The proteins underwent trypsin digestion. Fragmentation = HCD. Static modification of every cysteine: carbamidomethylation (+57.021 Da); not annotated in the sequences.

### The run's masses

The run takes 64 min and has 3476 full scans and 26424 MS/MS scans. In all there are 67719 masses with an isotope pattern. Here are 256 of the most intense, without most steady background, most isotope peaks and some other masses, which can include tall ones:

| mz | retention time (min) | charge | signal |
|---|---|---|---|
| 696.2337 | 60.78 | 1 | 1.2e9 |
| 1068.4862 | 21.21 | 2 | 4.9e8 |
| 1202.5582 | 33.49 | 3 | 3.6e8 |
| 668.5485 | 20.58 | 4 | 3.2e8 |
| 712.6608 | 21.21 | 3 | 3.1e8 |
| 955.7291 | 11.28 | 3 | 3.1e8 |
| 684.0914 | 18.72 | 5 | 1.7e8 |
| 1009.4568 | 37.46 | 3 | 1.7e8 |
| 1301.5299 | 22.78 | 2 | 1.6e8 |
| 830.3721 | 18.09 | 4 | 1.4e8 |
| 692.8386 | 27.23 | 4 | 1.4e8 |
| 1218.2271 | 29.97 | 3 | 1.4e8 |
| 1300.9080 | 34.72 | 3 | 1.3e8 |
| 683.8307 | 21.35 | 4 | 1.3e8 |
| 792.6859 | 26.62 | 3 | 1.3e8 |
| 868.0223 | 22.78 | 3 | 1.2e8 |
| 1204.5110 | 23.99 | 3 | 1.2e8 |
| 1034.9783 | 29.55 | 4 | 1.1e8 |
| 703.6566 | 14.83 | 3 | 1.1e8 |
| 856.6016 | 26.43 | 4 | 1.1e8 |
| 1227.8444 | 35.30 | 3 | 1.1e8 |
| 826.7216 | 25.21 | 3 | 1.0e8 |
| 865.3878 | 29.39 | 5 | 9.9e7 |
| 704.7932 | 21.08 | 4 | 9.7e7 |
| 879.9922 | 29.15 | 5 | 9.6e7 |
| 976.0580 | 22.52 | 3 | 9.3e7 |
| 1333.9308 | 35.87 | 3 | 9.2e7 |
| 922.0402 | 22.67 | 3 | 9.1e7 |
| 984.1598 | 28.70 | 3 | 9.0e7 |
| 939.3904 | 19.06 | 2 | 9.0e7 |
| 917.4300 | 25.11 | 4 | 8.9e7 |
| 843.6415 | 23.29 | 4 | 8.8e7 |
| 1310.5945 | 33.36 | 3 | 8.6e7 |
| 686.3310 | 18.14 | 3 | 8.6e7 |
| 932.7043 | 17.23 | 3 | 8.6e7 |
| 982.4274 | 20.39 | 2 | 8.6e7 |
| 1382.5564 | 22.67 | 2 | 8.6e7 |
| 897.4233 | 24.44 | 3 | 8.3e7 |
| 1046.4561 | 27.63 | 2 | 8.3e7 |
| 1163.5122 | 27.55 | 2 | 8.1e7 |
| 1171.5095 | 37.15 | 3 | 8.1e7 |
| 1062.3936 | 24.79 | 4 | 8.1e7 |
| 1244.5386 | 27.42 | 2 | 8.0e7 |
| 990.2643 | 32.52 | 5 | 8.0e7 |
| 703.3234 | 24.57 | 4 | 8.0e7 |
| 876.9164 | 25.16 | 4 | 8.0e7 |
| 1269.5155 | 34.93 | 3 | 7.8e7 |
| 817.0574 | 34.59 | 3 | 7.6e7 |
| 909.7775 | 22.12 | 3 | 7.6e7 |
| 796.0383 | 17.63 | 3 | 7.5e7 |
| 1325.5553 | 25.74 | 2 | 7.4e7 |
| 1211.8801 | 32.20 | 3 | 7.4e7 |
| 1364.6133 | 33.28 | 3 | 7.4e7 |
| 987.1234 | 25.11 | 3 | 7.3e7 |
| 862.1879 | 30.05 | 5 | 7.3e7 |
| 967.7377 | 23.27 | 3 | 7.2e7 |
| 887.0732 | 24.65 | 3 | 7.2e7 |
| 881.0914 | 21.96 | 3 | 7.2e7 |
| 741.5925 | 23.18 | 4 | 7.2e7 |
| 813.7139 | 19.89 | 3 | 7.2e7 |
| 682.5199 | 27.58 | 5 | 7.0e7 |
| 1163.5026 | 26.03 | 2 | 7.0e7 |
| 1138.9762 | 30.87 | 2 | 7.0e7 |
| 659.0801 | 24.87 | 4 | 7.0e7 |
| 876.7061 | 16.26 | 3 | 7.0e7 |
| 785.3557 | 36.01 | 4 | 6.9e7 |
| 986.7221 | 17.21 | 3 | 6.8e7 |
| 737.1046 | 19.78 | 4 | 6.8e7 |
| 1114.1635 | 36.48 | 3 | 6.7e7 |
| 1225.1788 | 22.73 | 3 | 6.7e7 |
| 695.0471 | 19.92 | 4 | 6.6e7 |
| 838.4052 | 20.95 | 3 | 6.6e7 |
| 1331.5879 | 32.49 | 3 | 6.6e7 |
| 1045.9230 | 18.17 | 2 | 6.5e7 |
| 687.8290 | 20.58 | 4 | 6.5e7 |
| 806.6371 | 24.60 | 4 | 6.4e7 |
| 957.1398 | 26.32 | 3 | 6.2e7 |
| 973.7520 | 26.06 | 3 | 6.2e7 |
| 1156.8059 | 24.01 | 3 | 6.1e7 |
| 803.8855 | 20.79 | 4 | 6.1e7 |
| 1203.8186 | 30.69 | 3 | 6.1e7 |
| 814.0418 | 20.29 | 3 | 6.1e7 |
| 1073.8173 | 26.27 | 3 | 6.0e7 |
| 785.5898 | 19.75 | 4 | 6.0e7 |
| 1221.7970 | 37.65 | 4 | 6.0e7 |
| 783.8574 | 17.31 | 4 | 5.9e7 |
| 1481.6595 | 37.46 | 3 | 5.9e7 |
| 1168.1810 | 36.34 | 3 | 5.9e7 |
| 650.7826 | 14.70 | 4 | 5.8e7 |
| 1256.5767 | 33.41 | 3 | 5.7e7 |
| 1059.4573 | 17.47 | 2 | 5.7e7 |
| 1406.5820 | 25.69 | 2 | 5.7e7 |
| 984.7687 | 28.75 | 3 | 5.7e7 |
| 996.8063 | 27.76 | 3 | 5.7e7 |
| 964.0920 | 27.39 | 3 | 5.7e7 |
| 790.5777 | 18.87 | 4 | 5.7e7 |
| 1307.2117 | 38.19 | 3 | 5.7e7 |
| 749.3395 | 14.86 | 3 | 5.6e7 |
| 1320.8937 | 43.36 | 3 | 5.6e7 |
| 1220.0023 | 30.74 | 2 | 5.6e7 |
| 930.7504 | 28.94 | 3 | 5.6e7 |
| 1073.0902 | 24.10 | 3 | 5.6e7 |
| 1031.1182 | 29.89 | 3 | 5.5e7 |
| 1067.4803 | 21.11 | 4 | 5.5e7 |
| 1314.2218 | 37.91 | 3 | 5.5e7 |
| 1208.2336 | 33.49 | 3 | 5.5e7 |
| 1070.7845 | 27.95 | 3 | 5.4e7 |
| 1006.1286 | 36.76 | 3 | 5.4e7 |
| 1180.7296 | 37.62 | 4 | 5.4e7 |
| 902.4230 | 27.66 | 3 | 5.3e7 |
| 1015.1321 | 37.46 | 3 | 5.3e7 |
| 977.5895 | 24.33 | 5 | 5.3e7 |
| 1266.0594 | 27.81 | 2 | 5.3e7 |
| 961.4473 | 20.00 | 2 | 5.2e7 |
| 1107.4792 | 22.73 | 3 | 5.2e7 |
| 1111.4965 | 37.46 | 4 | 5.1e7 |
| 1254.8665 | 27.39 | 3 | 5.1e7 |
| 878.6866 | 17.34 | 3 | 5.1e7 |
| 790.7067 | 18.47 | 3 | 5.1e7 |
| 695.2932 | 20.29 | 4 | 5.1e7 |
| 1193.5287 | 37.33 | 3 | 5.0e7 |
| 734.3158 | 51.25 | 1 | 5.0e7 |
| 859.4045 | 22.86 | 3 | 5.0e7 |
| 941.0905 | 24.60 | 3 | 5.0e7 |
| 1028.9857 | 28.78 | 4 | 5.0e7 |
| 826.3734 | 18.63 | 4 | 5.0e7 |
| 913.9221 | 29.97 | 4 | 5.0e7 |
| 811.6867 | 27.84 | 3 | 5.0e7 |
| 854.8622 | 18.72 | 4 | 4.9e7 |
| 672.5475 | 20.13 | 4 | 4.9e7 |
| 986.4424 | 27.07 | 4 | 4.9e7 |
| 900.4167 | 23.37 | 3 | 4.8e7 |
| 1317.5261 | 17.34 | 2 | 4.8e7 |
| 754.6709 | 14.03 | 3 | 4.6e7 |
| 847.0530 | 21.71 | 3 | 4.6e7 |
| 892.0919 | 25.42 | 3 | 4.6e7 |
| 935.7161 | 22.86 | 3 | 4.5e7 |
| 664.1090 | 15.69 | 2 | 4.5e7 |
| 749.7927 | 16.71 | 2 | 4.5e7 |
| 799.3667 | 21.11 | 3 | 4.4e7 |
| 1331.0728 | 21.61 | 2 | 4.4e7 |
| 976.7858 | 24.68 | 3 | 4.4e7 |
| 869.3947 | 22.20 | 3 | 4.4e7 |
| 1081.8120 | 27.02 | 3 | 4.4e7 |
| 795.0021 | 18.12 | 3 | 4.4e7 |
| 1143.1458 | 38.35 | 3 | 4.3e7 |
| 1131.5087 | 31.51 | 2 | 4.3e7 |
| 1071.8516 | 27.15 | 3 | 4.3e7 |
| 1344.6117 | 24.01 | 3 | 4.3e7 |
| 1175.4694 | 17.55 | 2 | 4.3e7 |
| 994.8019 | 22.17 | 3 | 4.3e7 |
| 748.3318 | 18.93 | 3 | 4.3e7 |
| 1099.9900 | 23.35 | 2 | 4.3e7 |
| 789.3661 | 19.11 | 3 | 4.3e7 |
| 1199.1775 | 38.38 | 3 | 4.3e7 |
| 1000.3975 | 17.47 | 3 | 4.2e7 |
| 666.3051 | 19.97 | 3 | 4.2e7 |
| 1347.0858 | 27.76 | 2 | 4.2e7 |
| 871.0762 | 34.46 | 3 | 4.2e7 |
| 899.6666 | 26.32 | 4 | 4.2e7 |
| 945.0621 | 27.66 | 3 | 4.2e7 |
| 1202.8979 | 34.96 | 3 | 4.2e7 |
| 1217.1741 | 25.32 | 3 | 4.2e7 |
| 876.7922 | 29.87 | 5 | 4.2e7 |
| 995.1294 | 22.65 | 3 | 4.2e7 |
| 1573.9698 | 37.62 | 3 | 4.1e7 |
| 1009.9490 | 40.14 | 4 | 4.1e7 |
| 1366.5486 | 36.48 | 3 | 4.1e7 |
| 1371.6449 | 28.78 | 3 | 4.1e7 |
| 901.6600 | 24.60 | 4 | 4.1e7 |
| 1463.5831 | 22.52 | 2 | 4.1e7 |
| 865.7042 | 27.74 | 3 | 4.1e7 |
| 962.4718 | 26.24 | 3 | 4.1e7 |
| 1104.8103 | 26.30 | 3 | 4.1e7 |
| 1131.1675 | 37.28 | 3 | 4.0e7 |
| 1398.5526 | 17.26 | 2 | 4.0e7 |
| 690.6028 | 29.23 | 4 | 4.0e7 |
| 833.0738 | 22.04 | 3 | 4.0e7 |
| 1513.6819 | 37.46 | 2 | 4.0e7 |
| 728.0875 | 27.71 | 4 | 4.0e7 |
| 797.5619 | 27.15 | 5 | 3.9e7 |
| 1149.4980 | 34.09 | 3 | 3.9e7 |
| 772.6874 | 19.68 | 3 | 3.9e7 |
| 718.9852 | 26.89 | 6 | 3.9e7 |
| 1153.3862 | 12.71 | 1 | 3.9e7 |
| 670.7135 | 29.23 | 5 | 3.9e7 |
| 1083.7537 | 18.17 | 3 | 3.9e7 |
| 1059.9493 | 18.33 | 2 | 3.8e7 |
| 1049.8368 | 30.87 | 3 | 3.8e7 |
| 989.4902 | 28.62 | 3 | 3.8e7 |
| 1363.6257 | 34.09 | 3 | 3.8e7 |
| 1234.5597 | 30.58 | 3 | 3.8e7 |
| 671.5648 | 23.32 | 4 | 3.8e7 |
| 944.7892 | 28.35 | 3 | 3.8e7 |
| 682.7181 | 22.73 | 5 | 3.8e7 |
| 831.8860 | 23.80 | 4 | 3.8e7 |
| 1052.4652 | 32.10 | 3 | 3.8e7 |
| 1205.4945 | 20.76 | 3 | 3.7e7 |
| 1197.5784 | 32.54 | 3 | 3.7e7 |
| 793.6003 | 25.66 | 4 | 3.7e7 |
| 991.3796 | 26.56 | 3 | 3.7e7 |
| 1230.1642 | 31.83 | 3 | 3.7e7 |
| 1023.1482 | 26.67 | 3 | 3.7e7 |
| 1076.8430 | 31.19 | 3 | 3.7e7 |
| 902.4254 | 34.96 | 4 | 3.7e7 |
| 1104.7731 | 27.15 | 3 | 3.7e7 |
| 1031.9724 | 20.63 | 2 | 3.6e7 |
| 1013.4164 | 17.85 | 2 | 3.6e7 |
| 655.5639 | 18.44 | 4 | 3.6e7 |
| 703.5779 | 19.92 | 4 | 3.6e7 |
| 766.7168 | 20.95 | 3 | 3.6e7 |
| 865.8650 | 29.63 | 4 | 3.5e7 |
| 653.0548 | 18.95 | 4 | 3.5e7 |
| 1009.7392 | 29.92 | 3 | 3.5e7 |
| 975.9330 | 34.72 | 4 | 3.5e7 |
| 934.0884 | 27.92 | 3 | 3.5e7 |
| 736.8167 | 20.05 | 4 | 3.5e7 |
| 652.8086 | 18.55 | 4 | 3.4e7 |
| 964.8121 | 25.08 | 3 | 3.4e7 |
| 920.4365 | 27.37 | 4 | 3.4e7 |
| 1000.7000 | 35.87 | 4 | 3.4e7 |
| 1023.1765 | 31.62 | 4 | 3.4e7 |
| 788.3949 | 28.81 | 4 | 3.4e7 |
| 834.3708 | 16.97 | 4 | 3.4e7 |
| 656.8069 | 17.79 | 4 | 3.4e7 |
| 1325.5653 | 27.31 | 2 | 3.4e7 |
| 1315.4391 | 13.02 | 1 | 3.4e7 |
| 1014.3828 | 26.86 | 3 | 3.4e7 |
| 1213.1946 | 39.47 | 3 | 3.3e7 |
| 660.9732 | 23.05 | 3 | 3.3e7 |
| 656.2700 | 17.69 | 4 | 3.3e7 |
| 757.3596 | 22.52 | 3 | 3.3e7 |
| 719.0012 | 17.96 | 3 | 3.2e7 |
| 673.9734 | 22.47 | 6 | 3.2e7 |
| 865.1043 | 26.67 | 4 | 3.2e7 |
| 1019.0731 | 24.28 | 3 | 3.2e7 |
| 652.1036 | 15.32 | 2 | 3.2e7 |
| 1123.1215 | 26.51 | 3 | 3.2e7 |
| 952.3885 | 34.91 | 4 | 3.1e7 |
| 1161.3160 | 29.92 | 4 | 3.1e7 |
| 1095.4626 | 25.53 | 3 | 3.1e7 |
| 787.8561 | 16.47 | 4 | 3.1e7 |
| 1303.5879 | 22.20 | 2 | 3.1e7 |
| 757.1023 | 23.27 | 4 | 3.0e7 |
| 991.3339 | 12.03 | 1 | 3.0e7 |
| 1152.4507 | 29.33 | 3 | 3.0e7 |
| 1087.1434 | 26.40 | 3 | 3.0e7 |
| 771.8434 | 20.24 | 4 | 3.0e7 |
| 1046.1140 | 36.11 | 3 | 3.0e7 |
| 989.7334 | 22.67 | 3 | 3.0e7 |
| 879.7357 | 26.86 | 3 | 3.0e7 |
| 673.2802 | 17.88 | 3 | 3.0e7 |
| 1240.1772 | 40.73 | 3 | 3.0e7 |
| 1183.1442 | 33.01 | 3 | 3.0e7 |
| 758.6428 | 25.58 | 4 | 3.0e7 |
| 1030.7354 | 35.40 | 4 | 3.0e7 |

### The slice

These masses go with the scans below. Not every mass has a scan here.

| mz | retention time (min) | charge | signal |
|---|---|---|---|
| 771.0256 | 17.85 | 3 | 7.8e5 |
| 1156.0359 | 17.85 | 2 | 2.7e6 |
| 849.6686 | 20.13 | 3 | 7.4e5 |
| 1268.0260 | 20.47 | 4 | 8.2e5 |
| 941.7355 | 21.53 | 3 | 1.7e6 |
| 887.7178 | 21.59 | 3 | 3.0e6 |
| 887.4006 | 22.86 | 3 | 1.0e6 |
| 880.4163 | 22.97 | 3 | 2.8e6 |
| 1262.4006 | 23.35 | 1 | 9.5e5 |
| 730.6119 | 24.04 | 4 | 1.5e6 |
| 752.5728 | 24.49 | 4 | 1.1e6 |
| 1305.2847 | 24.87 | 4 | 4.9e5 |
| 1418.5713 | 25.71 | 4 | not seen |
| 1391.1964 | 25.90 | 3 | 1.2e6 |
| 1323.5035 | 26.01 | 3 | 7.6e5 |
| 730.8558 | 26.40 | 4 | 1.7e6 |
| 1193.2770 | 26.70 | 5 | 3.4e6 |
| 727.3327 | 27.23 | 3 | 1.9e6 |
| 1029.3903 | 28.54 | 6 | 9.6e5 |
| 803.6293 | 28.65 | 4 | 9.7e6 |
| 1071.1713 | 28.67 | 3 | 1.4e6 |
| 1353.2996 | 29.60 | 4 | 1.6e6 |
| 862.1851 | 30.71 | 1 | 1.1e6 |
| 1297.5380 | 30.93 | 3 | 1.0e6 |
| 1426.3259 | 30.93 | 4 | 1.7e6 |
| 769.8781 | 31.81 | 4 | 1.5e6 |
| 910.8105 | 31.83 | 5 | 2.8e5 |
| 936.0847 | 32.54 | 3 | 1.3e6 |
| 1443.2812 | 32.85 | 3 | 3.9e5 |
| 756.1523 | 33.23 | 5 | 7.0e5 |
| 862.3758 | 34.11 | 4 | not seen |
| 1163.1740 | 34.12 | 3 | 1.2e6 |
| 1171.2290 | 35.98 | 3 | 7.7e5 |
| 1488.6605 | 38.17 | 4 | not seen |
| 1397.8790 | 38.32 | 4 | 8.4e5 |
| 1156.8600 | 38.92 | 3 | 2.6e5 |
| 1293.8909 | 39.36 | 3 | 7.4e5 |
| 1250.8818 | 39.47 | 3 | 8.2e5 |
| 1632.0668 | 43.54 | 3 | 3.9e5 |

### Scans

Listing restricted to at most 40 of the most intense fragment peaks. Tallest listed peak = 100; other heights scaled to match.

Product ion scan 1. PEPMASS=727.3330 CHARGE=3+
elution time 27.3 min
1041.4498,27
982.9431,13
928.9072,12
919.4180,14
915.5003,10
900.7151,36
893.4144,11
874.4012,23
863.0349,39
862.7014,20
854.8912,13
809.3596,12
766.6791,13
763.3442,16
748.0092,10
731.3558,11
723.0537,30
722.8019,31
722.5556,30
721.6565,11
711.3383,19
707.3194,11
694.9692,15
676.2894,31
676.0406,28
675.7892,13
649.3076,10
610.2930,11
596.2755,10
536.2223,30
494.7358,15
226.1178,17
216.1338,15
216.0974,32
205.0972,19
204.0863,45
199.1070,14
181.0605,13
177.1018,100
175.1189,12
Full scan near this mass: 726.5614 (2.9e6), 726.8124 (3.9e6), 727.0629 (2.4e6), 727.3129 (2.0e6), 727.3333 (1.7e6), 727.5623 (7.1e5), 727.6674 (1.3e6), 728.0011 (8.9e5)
Putative peptide: SQQQSCPTCSTSLLNGHFK (60%)
Peak identities: y8 915.5003; y13²⁺ 731.3558; y15²⁺ 854.8912; y17²⁺ 982.9431; b2 216.0974; p-NH3³⁺ 721.6565

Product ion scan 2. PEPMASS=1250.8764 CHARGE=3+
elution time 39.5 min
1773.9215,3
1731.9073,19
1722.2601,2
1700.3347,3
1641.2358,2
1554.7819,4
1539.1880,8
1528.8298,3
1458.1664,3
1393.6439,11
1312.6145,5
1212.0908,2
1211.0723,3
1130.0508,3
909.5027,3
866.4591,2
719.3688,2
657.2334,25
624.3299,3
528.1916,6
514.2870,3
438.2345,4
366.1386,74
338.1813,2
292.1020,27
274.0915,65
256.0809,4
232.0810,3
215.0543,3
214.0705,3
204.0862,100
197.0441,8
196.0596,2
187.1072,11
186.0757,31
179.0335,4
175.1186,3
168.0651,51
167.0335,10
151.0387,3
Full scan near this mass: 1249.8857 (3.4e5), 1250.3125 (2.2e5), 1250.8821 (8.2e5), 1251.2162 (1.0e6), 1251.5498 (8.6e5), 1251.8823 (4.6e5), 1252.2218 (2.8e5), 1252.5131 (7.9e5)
Putative peptide: none found

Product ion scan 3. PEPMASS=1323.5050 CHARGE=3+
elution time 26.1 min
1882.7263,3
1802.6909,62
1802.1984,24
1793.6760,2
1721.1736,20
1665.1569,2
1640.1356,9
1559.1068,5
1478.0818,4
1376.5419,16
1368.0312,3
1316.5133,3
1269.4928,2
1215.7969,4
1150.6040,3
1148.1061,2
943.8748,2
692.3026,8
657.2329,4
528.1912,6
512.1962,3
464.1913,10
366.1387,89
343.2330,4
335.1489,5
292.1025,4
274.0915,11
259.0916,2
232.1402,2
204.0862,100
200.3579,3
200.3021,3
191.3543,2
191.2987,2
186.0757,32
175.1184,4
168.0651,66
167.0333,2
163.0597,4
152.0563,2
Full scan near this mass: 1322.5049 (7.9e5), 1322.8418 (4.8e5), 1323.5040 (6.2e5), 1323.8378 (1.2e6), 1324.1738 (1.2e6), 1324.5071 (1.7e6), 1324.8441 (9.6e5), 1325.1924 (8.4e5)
Putative peptide: CDSGFALDSEERNCTDIDECR plus an N-glycan near 1420 Da; its composition is open (90%)
Peak identities: y1 175.1184; y2 335.1489; y3 464.1913; y5 692.3026; HexNAc-2H2O oxonium 168.0651; HexNAc-H2O oxonium 186.0757; HexNAc oxonium 204.0862; HexHexNAc oxonium 366.1387; Hex2HexNAc oxonium 528.1912; Y1²⁺ 1376.5419; Y2²⁺ 1478.0818; Y3²⁺ 1559.1068; Y4²⁺ 1640.1356; Y5²⁺ 1721.1736; internal-EE 259.0916

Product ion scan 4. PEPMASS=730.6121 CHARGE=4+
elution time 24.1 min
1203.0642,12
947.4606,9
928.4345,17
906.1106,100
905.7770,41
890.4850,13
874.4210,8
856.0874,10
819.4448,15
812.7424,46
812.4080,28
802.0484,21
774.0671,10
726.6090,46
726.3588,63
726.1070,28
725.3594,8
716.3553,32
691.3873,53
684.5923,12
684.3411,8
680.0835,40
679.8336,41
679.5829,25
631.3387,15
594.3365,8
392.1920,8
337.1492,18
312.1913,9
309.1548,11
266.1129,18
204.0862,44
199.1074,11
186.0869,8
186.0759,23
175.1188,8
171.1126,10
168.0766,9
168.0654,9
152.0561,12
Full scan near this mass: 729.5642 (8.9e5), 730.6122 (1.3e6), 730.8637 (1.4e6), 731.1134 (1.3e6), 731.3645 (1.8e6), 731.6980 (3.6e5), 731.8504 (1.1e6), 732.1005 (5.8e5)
Putative peptide: QGPAMDGTAAEPRPGAGSLQHAQPPPQPR (90%)
Peak identities: y1 175.1188; y5 594.3365; y6 691.3873; y7 819.4448; y8 890.4850; y23³⁺ 774.0671; y24³⁺ 812.4080; y25³⁺ 856.0874; y27⁴⁺ 684.3411; b2 186.0869; b2-H2O 168.0766; b3-NH3 266.1129; b4-NH3 337.1492; b25-H2O²⁺ 1203.0642; p-H2O⁴⁺ 726.1070; p-NH3⁴⁺ 726.3588; y27⁴⁺+i 684.5923; p-NH3⁴⁺+i 726.6090; y24³⁺+i 812.7424

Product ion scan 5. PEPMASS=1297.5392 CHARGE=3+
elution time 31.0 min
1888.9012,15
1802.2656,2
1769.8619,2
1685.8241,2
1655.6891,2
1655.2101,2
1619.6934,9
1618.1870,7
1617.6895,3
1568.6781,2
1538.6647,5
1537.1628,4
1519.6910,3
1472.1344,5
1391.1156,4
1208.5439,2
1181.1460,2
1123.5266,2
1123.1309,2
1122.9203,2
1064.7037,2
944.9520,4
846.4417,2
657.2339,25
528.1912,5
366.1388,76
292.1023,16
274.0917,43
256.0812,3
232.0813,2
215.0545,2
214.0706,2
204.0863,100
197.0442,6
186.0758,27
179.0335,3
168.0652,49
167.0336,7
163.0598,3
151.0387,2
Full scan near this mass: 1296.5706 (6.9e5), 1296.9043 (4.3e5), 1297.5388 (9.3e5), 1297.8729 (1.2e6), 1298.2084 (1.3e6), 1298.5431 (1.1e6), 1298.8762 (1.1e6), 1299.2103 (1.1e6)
Putative peptide: not identified

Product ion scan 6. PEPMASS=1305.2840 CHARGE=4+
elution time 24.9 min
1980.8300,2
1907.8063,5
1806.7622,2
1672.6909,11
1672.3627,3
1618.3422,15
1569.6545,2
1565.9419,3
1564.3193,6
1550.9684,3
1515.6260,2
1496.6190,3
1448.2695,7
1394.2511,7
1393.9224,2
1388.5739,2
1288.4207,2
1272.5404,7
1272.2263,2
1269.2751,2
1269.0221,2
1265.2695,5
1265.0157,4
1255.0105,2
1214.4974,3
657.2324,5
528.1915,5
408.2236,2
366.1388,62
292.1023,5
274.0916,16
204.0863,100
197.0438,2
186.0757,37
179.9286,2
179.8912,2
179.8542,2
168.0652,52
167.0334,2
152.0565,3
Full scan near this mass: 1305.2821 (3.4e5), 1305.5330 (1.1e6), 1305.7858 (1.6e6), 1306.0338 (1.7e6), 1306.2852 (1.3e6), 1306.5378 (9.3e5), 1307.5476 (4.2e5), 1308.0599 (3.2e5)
Putative peptide: no reliable match

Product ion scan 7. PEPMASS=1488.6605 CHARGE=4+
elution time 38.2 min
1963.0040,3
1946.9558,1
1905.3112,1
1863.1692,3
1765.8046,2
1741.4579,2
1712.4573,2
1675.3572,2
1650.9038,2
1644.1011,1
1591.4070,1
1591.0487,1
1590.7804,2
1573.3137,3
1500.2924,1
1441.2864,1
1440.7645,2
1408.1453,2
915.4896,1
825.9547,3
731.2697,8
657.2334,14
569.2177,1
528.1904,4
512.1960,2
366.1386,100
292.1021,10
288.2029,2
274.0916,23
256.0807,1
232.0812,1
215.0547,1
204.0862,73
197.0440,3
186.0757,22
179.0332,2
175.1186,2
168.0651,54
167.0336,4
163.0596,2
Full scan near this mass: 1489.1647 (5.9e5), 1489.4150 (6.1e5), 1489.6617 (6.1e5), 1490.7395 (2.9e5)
Putative peptide: none found

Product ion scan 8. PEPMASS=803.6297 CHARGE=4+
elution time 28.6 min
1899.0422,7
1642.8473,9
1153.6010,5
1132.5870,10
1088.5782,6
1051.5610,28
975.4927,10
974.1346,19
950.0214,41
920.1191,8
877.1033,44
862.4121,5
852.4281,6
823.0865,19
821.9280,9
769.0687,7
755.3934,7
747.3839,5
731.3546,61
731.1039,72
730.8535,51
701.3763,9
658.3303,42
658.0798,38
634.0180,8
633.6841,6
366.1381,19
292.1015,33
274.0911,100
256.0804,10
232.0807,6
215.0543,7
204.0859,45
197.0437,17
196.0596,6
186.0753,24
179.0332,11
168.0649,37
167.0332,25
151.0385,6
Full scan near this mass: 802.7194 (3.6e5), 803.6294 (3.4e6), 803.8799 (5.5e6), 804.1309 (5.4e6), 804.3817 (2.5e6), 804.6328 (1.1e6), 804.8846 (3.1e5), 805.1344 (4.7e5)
Putative peptide: not identified

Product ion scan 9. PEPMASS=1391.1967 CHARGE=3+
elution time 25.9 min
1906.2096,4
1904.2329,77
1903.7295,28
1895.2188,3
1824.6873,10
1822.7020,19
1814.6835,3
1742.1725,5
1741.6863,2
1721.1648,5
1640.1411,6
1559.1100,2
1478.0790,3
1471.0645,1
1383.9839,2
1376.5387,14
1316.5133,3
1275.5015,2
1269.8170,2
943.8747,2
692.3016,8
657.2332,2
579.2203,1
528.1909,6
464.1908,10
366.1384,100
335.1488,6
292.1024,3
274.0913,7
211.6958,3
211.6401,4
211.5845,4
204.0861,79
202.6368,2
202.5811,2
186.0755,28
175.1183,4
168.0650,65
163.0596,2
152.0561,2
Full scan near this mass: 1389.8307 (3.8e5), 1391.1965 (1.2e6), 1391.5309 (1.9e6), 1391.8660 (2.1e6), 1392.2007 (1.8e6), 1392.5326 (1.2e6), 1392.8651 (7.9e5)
Putative peptide: CDSGFALDSEERNCTDIDECR with an N-glycan of about 1623 Da, composition not settled (90%)
Peak identities: y1 175.1183; y2 335.1488; y3 464.1908; y4 579.2203; y5 692.3016; HexNAc-2H2O oxonium 168.0650; HexNAc-H2O oxonium 186.0755; HexNAc oxonium 204.0861; HexHexNAc oxonium 366.1384; Hex2HexNAc oxonium 528.1909; Y1²⁺ 1376.5387; Y2²⁺ 1478.0790; Y3²⁺ 1559.1100; Y4²⁺ 1640.1411; Y5²⁺ 1721.1648

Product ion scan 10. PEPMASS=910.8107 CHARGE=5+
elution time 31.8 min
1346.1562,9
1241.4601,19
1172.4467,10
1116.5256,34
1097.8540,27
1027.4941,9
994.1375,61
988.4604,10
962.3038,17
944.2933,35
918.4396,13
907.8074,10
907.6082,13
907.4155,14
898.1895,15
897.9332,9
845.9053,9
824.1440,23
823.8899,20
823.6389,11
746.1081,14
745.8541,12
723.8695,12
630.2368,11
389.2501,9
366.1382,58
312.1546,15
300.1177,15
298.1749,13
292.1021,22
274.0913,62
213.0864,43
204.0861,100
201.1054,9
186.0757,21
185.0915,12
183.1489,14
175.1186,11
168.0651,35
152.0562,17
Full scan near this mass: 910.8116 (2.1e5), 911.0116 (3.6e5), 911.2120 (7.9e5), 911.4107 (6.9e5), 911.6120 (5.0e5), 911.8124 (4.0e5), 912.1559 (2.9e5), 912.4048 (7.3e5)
Putative peptide: RCS(ph)EDFSPLSPDVPMTVNTVDHSHSTTVEKPNNETGDITR (40%) / RCSEDFS(ph)PLSPDVPMTVNTVDHSHSTTVEKPNNETGDITR (20%)
Peak identities for the first candidate: y1 175.1186; y3 389.2501; y10 1116.5256; y27³⁺ 994.1375; y30³⁺ 1097.8540; b7 962.3038; b9 1172.4467; b10²⁺ 630.2368; b7-H2O 944.2933; b10-H2O 1241.4601; internal-SPL 298.1749; internal-SPD 300.1177; internal-PDV 312.1546

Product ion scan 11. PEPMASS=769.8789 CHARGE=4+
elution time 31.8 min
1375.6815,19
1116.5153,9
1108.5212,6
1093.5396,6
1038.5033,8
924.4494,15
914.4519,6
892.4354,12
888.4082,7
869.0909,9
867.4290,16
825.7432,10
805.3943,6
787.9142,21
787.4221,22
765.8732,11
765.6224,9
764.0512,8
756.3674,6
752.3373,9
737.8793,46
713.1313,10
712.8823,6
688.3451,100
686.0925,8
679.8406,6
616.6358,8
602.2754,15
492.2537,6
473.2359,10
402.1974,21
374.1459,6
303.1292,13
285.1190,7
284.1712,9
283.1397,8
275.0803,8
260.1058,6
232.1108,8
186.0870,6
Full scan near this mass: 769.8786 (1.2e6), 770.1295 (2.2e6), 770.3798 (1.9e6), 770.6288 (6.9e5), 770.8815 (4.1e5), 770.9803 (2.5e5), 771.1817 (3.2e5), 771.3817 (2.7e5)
Putative peptide: SSQVAEGQTLDLNCVVPGQSHAQVTWHK (99%)
Peak identities: y2 284.1712; y12 1375.6815; y12²⁺ 688.3451; y13²⁺ 737.8793; y13³⁺ 492.2537; y15²⁺ 867.4290; y16²⁺ 924.4494; y16³⁺ 616.6358; y18²⁺ 1038.5033; y20³⁺ 764.0512; y22³⁺ 825.7432; y24³⁺ 892.4354; b3 303.1292; b4 402.1974; b5 473.2359; b6 602.2754; b9 888.4082; b11 1116.5153; b3-H2O 285.1190; p-NH3⁴⁺ 765.6224; internal-GQ 186.0870; internal-CV-CO 232.1108; internal-CV 260.1058; internal-NC 275.0803; internal-PGQ 283.1397; internal-NCV 374.1459; p-NH3⁴⁺+i 765.8732

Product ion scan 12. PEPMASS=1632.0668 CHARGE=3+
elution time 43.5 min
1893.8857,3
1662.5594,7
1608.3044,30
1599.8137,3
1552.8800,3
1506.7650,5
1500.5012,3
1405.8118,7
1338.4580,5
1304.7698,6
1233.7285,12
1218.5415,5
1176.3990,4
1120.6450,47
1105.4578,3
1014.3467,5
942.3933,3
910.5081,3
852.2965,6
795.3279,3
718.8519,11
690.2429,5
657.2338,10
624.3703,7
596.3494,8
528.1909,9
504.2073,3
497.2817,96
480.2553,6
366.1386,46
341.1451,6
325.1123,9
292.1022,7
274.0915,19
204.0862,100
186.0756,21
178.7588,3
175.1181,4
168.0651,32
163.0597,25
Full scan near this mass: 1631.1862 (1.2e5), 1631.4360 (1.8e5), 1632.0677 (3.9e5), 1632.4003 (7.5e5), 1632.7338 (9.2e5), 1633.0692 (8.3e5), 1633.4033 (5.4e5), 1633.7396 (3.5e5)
Putative peptide: YPQDYQFYIQNFTALPLNTVVPPQR, glycosylated (about 1882 Da of glycan, composition uncertain) (90%)
Peak identities: y1 175.1181; y4 497.2817; y5 596.3494; y8 910.5081; y10 1120.6450; y11 1233.7285; y12 1304.7698; y13 1405.8118; y14 1552.8800; b4 504.2073; b6 795.3279; b7 942.3933; b8 1105.4578; b9 1218.5415; y4-NH3 480.2553; HexNAc-2H2O oxonium 168.0651; HexNAc-H2O oxonium 186.0756; HexNAc oxonium 204.0862; NeuAc-H2O oxonium 274.0915; NeuAc oxonium 292.1022; HexHexNAc oxonium 366.1386; Hex2HexNAc oxonium 528.1909; HexHexNAcNeuAc oxonium 657.2338; Y0²⁺ 1506.7650; Y1²⁺ 1608.3044; internal-PQD 341.1451; internal-PLNTVV 624.3703

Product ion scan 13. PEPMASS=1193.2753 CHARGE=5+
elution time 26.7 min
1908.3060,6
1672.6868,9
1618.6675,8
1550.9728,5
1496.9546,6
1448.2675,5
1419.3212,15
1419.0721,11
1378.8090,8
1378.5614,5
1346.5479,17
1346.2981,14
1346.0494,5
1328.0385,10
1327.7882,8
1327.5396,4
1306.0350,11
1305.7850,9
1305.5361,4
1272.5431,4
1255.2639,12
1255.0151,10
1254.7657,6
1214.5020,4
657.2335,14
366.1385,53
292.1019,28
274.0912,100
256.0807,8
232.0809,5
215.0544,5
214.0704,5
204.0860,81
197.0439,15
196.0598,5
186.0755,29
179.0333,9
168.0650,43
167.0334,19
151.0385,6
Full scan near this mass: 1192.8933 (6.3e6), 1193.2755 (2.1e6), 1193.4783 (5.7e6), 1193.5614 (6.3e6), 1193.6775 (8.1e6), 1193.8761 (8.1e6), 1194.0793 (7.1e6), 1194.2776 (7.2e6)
Putative peptide: no confident match

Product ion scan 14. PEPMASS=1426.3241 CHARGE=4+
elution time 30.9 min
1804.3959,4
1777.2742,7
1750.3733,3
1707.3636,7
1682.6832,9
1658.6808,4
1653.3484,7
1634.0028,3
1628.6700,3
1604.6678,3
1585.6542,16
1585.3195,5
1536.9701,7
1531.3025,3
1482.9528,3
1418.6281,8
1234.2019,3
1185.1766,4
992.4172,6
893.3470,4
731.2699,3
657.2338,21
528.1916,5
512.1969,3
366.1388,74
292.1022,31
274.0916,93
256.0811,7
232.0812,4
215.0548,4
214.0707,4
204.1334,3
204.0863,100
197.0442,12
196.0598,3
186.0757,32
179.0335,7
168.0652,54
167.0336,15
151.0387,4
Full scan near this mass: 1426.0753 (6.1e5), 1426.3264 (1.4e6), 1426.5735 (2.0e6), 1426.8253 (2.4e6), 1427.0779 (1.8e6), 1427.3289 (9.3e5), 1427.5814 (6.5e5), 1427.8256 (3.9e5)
Putative peptide: no confident match

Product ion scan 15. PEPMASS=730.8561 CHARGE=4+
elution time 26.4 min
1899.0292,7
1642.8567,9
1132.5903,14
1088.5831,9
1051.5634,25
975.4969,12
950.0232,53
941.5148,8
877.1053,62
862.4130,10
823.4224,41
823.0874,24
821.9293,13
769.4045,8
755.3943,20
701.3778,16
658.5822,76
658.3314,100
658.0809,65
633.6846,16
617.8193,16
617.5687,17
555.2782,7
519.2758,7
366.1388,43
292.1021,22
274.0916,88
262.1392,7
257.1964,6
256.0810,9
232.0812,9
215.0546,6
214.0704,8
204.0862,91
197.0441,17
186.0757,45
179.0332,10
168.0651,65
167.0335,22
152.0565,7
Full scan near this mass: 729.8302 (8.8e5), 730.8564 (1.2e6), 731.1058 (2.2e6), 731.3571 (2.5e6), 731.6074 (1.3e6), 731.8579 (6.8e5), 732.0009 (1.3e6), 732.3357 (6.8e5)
Putative peptide: KKPT(O-HexNAc2Hex2NeuAc1)ENIIIDLDKEDK (90%)
Peak identities: y2 262.1392; y4 519.2758; y7 862.4130; y8 975.4969; y9 1088.5831; y14 1642.8567; y14²⁺ 821.9293; b2 257.1964; HexNAc-2H2O oxonium 168.0651; HexNAc-H2O oxonium 186.0757; HexNAc oxonium 204.0862; NeuAc-H2O oxonium 274.0916; NeuAc oxonium 292.1021; HexHexNAc oxonium 366.1388; Y0³⁺ 633.6846; Y1³⁺ 701.3778; Y0²⁺ 950.0232; Y1²⁺ 1051.5634; Y0 1899.0292; internal-PTENI 555.2782

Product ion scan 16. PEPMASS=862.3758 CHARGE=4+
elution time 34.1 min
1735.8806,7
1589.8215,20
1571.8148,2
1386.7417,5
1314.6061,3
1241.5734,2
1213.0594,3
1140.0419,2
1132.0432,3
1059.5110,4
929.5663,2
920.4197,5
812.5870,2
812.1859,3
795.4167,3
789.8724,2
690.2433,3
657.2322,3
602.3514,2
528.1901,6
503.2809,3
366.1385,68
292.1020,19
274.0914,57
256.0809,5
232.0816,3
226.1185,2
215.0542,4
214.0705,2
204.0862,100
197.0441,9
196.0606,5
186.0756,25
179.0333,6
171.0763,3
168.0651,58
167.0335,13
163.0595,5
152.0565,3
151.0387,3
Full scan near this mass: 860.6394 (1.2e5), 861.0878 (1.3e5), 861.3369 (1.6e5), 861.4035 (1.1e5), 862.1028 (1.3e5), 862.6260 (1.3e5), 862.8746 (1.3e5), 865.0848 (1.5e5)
Putative peptide: EVN(HexNAc4Hex5Fuc1NeuAc1)DTLLVNELK (90%)
Peak identities: y4 503.2809; y5 602.3514; y8 929.5663; HexNAc-2H2O oxonium 168.0651; HexNAc-H2O oxonium 186.0756; HexNAc oxonium 204.0862; NeuAc-H2O oxonium 274.0914; NeuAc oxonium 292.1020; HexHexNAc oxonium 366.1385; Hex2HexNAc oxonium 528.1901; HexHexNAcNeuAc oxonium 657.2322; Y1²⁺ 795.4167; Y5²⁺ 1140.0419; Y0 1386.7417; Y1 1589.8215; Y1+Fuc 1735.8806

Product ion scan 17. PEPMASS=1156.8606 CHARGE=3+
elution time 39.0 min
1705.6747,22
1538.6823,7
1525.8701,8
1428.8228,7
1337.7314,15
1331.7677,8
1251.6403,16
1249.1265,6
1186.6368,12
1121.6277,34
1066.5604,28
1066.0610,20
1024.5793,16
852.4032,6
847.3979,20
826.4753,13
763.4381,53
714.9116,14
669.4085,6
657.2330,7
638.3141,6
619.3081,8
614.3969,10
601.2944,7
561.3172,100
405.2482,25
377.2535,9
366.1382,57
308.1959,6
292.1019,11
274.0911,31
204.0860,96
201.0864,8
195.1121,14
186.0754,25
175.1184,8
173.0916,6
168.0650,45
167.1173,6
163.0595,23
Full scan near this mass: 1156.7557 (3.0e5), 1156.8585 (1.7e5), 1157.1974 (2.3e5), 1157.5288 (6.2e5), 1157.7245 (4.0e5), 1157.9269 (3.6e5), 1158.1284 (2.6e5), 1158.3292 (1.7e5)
Putative peptide: no peptide assigned

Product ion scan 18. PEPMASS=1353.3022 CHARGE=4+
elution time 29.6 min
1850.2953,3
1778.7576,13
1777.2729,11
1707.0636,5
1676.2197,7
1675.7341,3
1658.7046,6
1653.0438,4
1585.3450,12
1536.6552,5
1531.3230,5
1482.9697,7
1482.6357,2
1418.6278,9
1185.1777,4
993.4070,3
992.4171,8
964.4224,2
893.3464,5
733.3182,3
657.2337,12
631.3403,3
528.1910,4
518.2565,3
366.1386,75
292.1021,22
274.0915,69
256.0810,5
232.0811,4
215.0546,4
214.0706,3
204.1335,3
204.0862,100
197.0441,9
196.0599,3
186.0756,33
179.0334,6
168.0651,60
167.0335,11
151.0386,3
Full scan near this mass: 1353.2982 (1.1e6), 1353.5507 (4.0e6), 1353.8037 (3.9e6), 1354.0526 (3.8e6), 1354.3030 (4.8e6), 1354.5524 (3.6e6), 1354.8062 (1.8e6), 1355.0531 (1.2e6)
Putative peptide: LGCQHHCVPTLDGPTCYCN(HexNAc4Hex5Fuc1NeuAc1)SSFQLQADGK (90%)
Peak identities: y2 204.1335; y5 518.2565; y6 631.3403; y15 1778.7576; b6 733.3182; b7 893.3464; b8 992.4171; b12 1418.6278; a8 964.4224; HexNAc-2H2O oxonium 168.0651; HexNAc-H2O oxonium 186.0756; HexNAc oxonium 204.0862; NeuAc-H2O oxonium 274.0915; NeuAc oxonium 292.1021; HexHexNAc oxonium 366.1386; Hex2HexNAc oxonium 528.1910; HexHexNAcNeuAc oxonium 657.2337; Y1³⁺ 1185.1777; Y0²⁺ 1675.7341; Y1²⁺ 1777.2729; Y1+Fuc²⁺ 1850.2953

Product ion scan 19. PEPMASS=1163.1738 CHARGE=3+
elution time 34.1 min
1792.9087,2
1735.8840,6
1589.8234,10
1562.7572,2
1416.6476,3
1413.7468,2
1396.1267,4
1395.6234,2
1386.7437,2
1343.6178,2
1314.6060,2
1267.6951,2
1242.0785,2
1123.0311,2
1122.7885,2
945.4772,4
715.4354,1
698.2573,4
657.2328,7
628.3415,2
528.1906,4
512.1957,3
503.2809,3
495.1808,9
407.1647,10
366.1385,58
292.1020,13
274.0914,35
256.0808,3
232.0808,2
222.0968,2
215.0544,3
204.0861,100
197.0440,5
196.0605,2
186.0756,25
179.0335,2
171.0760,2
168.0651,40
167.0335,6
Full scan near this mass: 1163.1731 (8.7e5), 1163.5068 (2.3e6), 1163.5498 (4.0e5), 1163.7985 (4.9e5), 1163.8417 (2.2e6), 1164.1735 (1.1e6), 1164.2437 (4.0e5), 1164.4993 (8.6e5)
Putative peptide: no peptide assigned

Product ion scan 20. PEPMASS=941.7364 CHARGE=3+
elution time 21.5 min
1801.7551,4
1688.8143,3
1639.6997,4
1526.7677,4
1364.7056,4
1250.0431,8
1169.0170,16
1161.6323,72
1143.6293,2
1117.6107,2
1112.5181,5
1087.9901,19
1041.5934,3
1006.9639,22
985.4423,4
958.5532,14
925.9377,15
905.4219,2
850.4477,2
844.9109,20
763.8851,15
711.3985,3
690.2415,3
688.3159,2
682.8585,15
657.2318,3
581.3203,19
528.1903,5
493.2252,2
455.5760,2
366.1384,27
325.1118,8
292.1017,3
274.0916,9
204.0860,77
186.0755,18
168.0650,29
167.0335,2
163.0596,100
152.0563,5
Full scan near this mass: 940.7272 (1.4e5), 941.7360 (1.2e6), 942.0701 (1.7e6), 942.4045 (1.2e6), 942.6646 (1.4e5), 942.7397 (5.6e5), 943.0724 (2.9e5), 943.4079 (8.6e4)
Putative peptide: no confident match

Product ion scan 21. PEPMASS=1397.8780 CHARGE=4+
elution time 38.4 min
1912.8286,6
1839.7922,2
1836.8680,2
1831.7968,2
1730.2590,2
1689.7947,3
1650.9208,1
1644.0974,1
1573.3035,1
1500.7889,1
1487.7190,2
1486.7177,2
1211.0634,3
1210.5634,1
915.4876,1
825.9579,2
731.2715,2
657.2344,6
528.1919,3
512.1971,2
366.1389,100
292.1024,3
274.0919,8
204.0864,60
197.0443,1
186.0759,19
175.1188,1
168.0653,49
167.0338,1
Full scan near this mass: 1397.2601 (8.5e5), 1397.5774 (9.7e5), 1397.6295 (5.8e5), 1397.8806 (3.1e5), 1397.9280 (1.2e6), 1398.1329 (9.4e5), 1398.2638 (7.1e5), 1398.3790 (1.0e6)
Putative peptide: no confident match

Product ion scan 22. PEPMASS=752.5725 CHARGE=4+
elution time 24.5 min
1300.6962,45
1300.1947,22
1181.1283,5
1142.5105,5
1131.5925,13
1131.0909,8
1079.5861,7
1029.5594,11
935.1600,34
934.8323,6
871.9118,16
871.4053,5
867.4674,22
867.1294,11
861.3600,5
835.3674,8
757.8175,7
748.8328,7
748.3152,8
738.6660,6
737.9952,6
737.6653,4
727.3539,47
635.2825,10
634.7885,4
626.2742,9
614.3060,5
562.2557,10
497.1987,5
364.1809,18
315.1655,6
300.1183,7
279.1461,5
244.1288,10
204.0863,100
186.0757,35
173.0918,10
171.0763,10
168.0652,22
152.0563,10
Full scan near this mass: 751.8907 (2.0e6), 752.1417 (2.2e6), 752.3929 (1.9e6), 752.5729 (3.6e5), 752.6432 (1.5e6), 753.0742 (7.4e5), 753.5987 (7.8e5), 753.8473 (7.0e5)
Putative peptide: HVDAHYYEQNEQPTGTCAACITGDNR (25%)
Peak identities: y5 562.2557; y7 835.3674; b12²⁺ 757.8175; p-NH3⁴⁺ 748.3152

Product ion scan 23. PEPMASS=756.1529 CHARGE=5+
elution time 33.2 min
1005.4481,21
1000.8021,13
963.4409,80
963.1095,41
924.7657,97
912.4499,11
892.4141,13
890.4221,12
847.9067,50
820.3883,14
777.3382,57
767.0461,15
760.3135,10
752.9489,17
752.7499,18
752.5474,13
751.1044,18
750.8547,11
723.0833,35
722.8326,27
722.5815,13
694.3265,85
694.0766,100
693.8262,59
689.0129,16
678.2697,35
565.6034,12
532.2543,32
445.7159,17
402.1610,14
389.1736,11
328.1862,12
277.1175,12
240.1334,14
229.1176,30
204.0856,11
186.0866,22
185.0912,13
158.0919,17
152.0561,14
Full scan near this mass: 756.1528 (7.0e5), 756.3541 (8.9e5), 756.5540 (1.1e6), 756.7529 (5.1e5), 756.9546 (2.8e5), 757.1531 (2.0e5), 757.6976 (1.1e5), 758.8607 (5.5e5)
Putative peptide: NADTFEVLDPSECSFLEKPPSQQSCHLKPCGAK (90%)
Peak identities: y5 532.2543; y13²⁺ 750.8547; y15²⁺ 847.9067; y15³⁺ 565.6034; y18³⁺ 689.0129; y20³⁺ 767.0461; y21³⁺ 820.3883; y23³⁺ 892.4141; y24³⁺ 924.7657; y25³⁺ 963.1095; y26³⁺ 1000.8021; b2 186.0866; b4 402.1610; b6 678.2697; b7 777.3382; b8 890.4221; b9 1005.4481; b7-NH3 760.3135; a2 158.0919; p-H2O⁵⁺ 752.5474; p-NH3⁵⁺ 752.7499; internal-PS 185.0912; internal-EV 229.1176; internal-FE 277.1175; internal-VLD 328.1862; p-NH3⁵⁺+i 752.9489; y25³⁺+i 963.4409

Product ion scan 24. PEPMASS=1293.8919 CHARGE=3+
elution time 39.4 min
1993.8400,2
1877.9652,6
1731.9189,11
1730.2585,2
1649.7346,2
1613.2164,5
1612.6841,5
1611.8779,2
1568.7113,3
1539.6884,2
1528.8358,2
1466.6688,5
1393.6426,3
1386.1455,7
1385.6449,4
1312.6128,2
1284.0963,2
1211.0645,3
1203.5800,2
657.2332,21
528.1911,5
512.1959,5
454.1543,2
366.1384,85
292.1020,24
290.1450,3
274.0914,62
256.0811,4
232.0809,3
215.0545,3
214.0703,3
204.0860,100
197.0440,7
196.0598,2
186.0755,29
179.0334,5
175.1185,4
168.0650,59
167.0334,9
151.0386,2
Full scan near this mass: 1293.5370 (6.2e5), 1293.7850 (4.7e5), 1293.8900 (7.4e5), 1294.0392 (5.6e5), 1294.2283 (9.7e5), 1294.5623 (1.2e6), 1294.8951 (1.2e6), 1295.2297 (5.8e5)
Putative peptide: not identified

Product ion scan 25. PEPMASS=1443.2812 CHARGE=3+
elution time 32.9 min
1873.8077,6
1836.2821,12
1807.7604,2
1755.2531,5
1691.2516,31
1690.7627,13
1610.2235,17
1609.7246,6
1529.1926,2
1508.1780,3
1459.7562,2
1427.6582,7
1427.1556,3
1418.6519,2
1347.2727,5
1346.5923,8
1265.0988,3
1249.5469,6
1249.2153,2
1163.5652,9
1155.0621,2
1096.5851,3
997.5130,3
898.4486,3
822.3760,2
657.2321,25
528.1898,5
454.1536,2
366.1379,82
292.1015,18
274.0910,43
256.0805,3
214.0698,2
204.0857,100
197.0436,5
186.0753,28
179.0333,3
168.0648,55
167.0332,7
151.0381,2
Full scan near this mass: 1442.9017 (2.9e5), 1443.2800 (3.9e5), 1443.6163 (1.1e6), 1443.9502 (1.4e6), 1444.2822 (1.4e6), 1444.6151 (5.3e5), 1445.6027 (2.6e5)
Putative peptide: EGYSNISYIVVNHQGISSR with an N-glycan of about 2205 Da, composition not settled (90%)
Peak identities: y8 898.4486; y9 997.5130; y10 1096.5851; y13 1459.7562; HexNAc-2H2O oxonium 168.0648; HexNAc-H2O oxonium 186.0753; HexNAc oxonium 204.0857; NeuAc-H2O oxonium 274.0910; NeuAc oxonium 292.1015; HexHexNAc oxonium 366.1379; Hex2HexNAc oxonium 528.1898; HexHexNAcNeuAc oxonium 657.2321; Y1²⁺ 1163.5652; Y2²⁺ 1265.0988; Y4²⁺ 1427.1556; Y5²⁺ 1508.1780; Y4²⁺+i 1427.6582

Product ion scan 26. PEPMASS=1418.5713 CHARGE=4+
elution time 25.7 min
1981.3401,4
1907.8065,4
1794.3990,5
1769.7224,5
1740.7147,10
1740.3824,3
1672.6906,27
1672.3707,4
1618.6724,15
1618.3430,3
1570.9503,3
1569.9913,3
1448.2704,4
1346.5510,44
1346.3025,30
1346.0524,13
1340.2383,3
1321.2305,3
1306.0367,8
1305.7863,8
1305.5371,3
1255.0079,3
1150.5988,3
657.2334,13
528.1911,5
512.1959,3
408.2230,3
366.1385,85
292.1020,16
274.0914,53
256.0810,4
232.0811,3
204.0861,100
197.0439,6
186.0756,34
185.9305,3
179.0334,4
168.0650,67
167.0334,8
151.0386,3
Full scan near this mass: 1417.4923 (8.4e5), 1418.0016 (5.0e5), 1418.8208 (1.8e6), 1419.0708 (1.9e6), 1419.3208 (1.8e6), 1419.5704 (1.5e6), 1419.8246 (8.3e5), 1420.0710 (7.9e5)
Putative peptide: not identified

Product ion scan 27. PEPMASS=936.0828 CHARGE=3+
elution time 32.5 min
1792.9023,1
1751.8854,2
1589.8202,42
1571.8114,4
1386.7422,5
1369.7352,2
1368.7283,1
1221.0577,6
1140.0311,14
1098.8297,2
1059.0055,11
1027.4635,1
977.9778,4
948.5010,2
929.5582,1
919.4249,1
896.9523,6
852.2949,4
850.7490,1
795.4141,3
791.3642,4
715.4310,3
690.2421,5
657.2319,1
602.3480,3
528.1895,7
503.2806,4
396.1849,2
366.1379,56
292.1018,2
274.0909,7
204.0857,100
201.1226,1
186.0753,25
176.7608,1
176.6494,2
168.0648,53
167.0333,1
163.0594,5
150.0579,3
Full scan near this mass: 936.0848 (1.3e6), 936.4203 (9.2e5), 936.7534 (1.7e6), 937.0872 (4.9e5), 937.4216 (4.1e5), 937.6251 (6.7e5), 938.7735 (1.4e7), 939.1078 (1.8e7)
Putative peptide: EVNDTLLVNELK plus an N-glycan near 1419 Da; its composition is open (90%)
Peak identities: y4 503.2806; y5 602.3480; y6 715.4310; y8 929.5582; a2 201.1226; HexNAc-2H2O oxonium 168.0648; HexNAc-H2O oxonium 186.0753; HexNAc oxonium 204.0857; HexHexNAc oxonium 366.1379; Hex2HexNAc oxonium 528.1895; Y1²⁺ 795.4141; Y2²⁺ 896.9523; Y3²⁺ 977.9778; Y4²⁺ 1059.0055; Y5²⁺ 1140.0311; Y0 1386.7422; Y1 1589.8202; Y2 1792.9023

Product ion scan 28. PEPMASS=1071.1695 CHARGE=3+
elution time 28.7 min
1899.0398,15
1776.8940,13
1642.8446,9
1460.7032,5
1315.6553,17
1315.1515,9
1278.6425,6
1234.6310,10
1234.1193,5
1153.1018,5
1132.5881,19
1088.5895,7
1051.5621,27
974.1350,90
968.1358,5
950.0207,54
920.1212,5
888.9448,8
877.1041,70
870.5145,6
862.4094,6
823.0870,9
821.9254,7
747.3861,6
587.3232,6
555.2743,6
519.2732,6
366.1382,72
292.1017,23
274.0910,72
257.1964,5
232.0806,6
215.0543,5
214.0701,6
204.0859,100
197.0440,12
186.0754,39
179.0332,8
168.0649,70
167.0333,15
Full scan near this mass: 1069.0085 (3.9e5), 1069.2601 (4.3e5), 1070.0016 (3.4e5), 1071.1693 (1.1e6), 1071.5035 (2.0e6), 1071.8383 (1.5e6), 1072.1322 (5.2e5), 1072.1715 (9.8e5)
Putative peptide: unidentified

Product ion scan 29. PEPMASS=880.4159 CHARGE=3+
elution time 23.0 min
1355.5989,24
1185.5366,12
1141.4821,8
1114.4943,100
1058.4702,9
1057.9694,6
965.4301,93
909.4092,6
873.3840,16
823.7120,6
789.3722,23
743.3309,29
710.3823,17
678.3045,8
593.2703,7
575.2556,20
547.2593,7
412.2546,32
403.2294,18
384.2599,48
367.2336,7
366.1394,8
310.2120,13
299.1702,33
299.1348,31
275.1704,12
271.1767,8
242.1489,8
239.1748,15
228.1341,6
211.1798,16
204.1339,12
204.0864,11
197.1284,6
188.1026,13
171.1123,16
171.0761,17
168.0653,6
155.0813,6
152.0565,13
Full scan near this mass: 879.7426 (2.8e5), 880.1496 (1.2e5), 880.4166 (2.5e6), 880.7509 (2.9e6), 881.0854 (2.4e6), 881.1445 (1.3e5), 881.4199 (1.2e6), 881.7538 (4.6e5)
Putative peptide: GLAGLP(ox)GQP(ox)GPP(ox)GHP(ox)GPP(ox)GEP(ox)GTDGAAGK (30%)
Peak identities: y2 204.1339; y3 275.1704; y5 403.2294; y9 789.3722; y13 1185.5366; y13²⁺ 593.2703; y15 1355.5989; y15²⁺ 678.3045; y21²⁺ 965.4301; y23²⁺ 1057.9694; y24²⁺ 1114.4943; y27³⁺ 823.7120; b2 171.1123; b3 242.1489; b4 299.1702; b5 412.2546; b8 710.3823; a4 271.1767; a5 384.2599; internal-GP 155.0813; internal-P(ox)G 171.0761; internal-P(ox)GQ 299.1348; internal-P(ox)GPP(ox)GH 575.2556; y23²⁺+i 1058.4702

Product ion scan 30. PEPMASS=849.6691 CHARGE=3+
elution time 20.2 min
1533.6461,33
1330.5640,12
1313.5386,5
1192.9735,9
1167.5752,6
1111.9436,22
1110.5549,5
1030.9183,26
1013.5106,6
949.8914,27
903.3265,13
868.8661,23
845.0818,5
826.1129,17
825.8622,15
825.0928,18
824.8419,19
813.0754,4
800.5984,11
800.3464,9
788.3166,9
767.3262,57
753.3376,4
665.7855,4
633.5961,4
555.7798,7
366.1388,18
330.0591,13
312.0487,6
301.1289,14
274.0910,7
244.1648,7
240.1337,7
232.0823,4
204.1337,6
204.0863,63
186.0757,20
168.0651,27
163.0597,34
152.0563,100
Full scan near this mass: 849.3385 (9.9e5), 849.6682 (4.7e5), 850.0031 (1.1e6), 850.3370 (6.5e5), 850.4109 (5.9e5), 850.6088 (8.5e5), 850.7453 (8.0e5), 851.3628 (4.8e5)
Putative peptide: YHYN(HexNAc2Hex5)GTFEDGK (90%)
Peak identities: y2 204.1337; y7 753.3376; b2 301.1289; HexNAc-2H2O oxonium 168.0651; HexNAc-H2O oxonium 186.0757; HexNAc oxonium 204.0863; HexHexNAc oxonium 366.1388; Y3³⁺ 633.5961; Y0²⁺ 665.7855; Y1²⁺ 767.3262; Y2²⁺ 868.8661; Y3²⁺ 949.8914; Y4²⁺ 1030.9183; Y5²⁺ 1111.9436; Y0 1330.5640; Y1 1533.6461

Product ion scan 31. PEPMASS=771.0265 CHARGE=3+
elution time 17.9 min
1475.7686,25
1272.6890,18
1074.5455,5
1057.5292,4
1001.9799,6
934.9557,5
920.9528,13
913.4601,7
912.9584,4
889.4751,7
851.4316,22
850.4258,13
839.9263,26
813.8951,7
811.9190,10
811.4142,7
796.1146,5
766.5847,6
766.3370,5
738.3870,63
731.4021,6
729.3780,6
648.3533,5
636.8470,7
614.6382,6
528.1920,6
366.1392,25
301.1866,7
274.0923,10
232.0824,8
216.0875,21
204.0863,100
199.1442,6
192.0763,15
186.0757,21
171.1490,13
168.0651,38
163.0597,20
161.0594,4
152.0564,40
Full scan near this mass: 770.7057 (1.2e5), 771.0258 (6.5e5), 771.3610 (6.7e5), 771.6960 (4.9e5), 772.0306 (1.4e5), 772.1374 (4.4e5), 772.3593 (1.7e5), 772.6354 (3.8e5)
Putative peptide: VVAN(HexNAc2Hex3Fuc1)GTGTQGQLK (90%)
Peak identities: y7 731.4021; y9 889.4751; y11 1074.5455; b2 199.1442; y11-NH3 1057.5292; a2 171.1490; HexNAc-2H2O oxonium 168.0651; HexNAc-H2O oxonium 186.0757; HexNAc oxonium 204.0863; HexHexNAc oxonium 366.1392; Hex2HexNAc oxonium 528.1920; Y0²⁺ 636.8470; Y1²⁺ 738.3870; Y1+Fuc²⁺ 811.4142; Y2²⁺ 839.9263; Y2+Fuc²⁺ 912.9584; Y3²⁺ 920.9528; Y4²⁺ 1001.9799; Y0 1272.6890; Y1 1475.7686; Y1+Fuc²⁺+i 811.9190; Y2+Fuc²⁺+i 913.4601

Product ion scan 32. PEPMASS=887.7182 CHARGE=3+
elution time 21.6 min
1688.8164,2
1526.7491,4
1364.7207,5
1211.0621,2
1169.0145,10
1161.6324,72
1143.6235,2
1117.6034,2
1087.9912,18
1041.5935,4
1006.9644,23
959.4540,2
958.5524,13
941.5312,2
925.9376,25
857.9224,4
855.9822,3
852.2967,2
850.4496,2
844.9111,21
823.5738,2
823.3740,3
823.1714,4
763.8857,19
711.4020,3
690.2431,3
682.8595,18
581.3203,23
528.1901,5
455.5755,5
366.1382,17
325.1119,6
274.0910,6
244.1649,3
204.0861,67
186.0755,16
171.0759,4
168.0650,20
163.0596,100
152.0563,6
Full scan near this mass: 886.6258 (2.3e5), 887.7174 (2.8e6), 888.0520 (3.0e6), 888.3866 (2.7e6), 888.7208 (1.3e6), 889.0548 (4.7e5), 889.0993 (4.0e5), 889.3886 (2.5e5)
Putative peptide: unknown

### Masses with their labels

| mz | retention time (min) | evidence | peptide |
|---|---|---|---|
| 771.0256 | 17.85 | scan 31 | VVAN(HexNAc2Hex3Fuc1)GTGTQGQLK |
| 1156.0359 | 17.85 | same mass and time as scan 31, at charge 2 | VVAN(HexNAc2Hex3Fuc1)GTGTQGQLK |
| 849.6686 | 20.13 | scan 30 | YHYN(HexNAc2Hex5)GTFEDGK |
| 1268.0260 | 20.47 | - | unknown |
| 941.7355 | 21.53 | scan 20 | unknown |
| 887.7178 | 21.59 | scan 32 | unknown |
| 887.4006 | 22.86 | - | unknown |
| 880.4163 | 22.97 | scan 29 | GLAGLP(ox)GQP(ox)GPP(ox)GHP(ox)GPP(ox)GEP(ox)GTDGAAGK (only a guess) |
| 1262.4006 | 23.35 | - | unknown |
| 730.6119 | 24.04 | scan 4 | QGPAMDGTAAEPRPGAGSLQHAQPPPQPR |
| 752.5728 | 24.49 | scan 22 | HVDAHYYEQNEQPTGTCAACITGDNR (only a guess) |
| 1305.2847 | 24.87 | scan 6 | unknown |
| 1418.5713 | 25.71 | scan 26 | unknown |
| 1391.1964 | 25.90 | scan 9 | CDSGFALDSEERNCTDIDECR carrying about 1623 Da of N-glycan of unsettled composition |
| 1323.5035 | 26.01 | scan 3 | CDSGFALDSEERNCTDIDECR, glycosylated (about 1420 Da of glycan, composition uncertain) |
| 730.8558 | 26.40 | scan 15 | KKPT(O-HexNAc2Hex2NeuAc1)ENIIIDLDKEDK |
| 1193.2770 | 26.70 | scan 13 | unknown |
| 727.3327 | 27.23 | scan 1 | SQQQSCPTCSTSLLNGHFK (uncertain) |
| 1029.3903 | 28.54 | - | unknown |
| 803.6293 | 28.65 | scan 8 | unknown |
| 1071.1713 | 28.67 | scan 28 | unknown |
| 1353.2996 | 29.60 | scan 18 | LGCQHHCVPTLDGPTCYCN(HexNAc4Hex5Fuc1NeuAc1)SSFQLQADGK |
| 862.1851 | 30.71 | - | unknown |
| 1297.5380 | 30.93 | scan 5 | unknown |
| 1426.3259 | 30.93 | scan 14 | unknown |
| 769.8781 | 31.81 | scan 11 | SSQVAEGQTLDLNCVVPGQSHAQVTWHK |
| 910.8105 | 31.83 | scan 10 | RCS(ph)EDFSPLSPDVPMTVNTVDHSHSTTVEKPNNETGDITR (only a guess) |
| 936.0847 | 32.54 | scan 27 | EVNDTLLVNELK plus an N-glycan near 1419 Da; its composition is open |
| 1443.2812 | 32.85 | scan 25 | EGYSNISYIVVNHQGISSR, glycosylated (about 2205 Da of glycan, composition uncertain) |
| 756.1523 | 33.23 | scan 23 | NADTFEVLDPSECSFLEKPPSQQSCHLKPCGAK |
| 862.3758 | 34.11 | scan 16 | EVN(HexNAc4Hex5Fuc1NeuAc1)DTLLVNELK |
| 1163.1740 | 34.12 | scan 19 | unknown |
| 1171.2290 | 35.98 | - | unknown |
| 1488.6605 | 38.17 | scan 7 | unknown |
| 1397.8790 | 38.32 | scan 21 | unknown |
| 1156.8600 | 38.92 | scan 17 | unknown |
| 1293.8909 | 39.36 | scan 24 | unknown |
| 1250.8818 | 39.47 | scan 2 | unknown |
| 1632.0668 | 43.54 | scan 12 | YPQDYQFYIQNFTALPLNTVVPPQR carrying about 1882 Da of N-glycan of unsettled composition |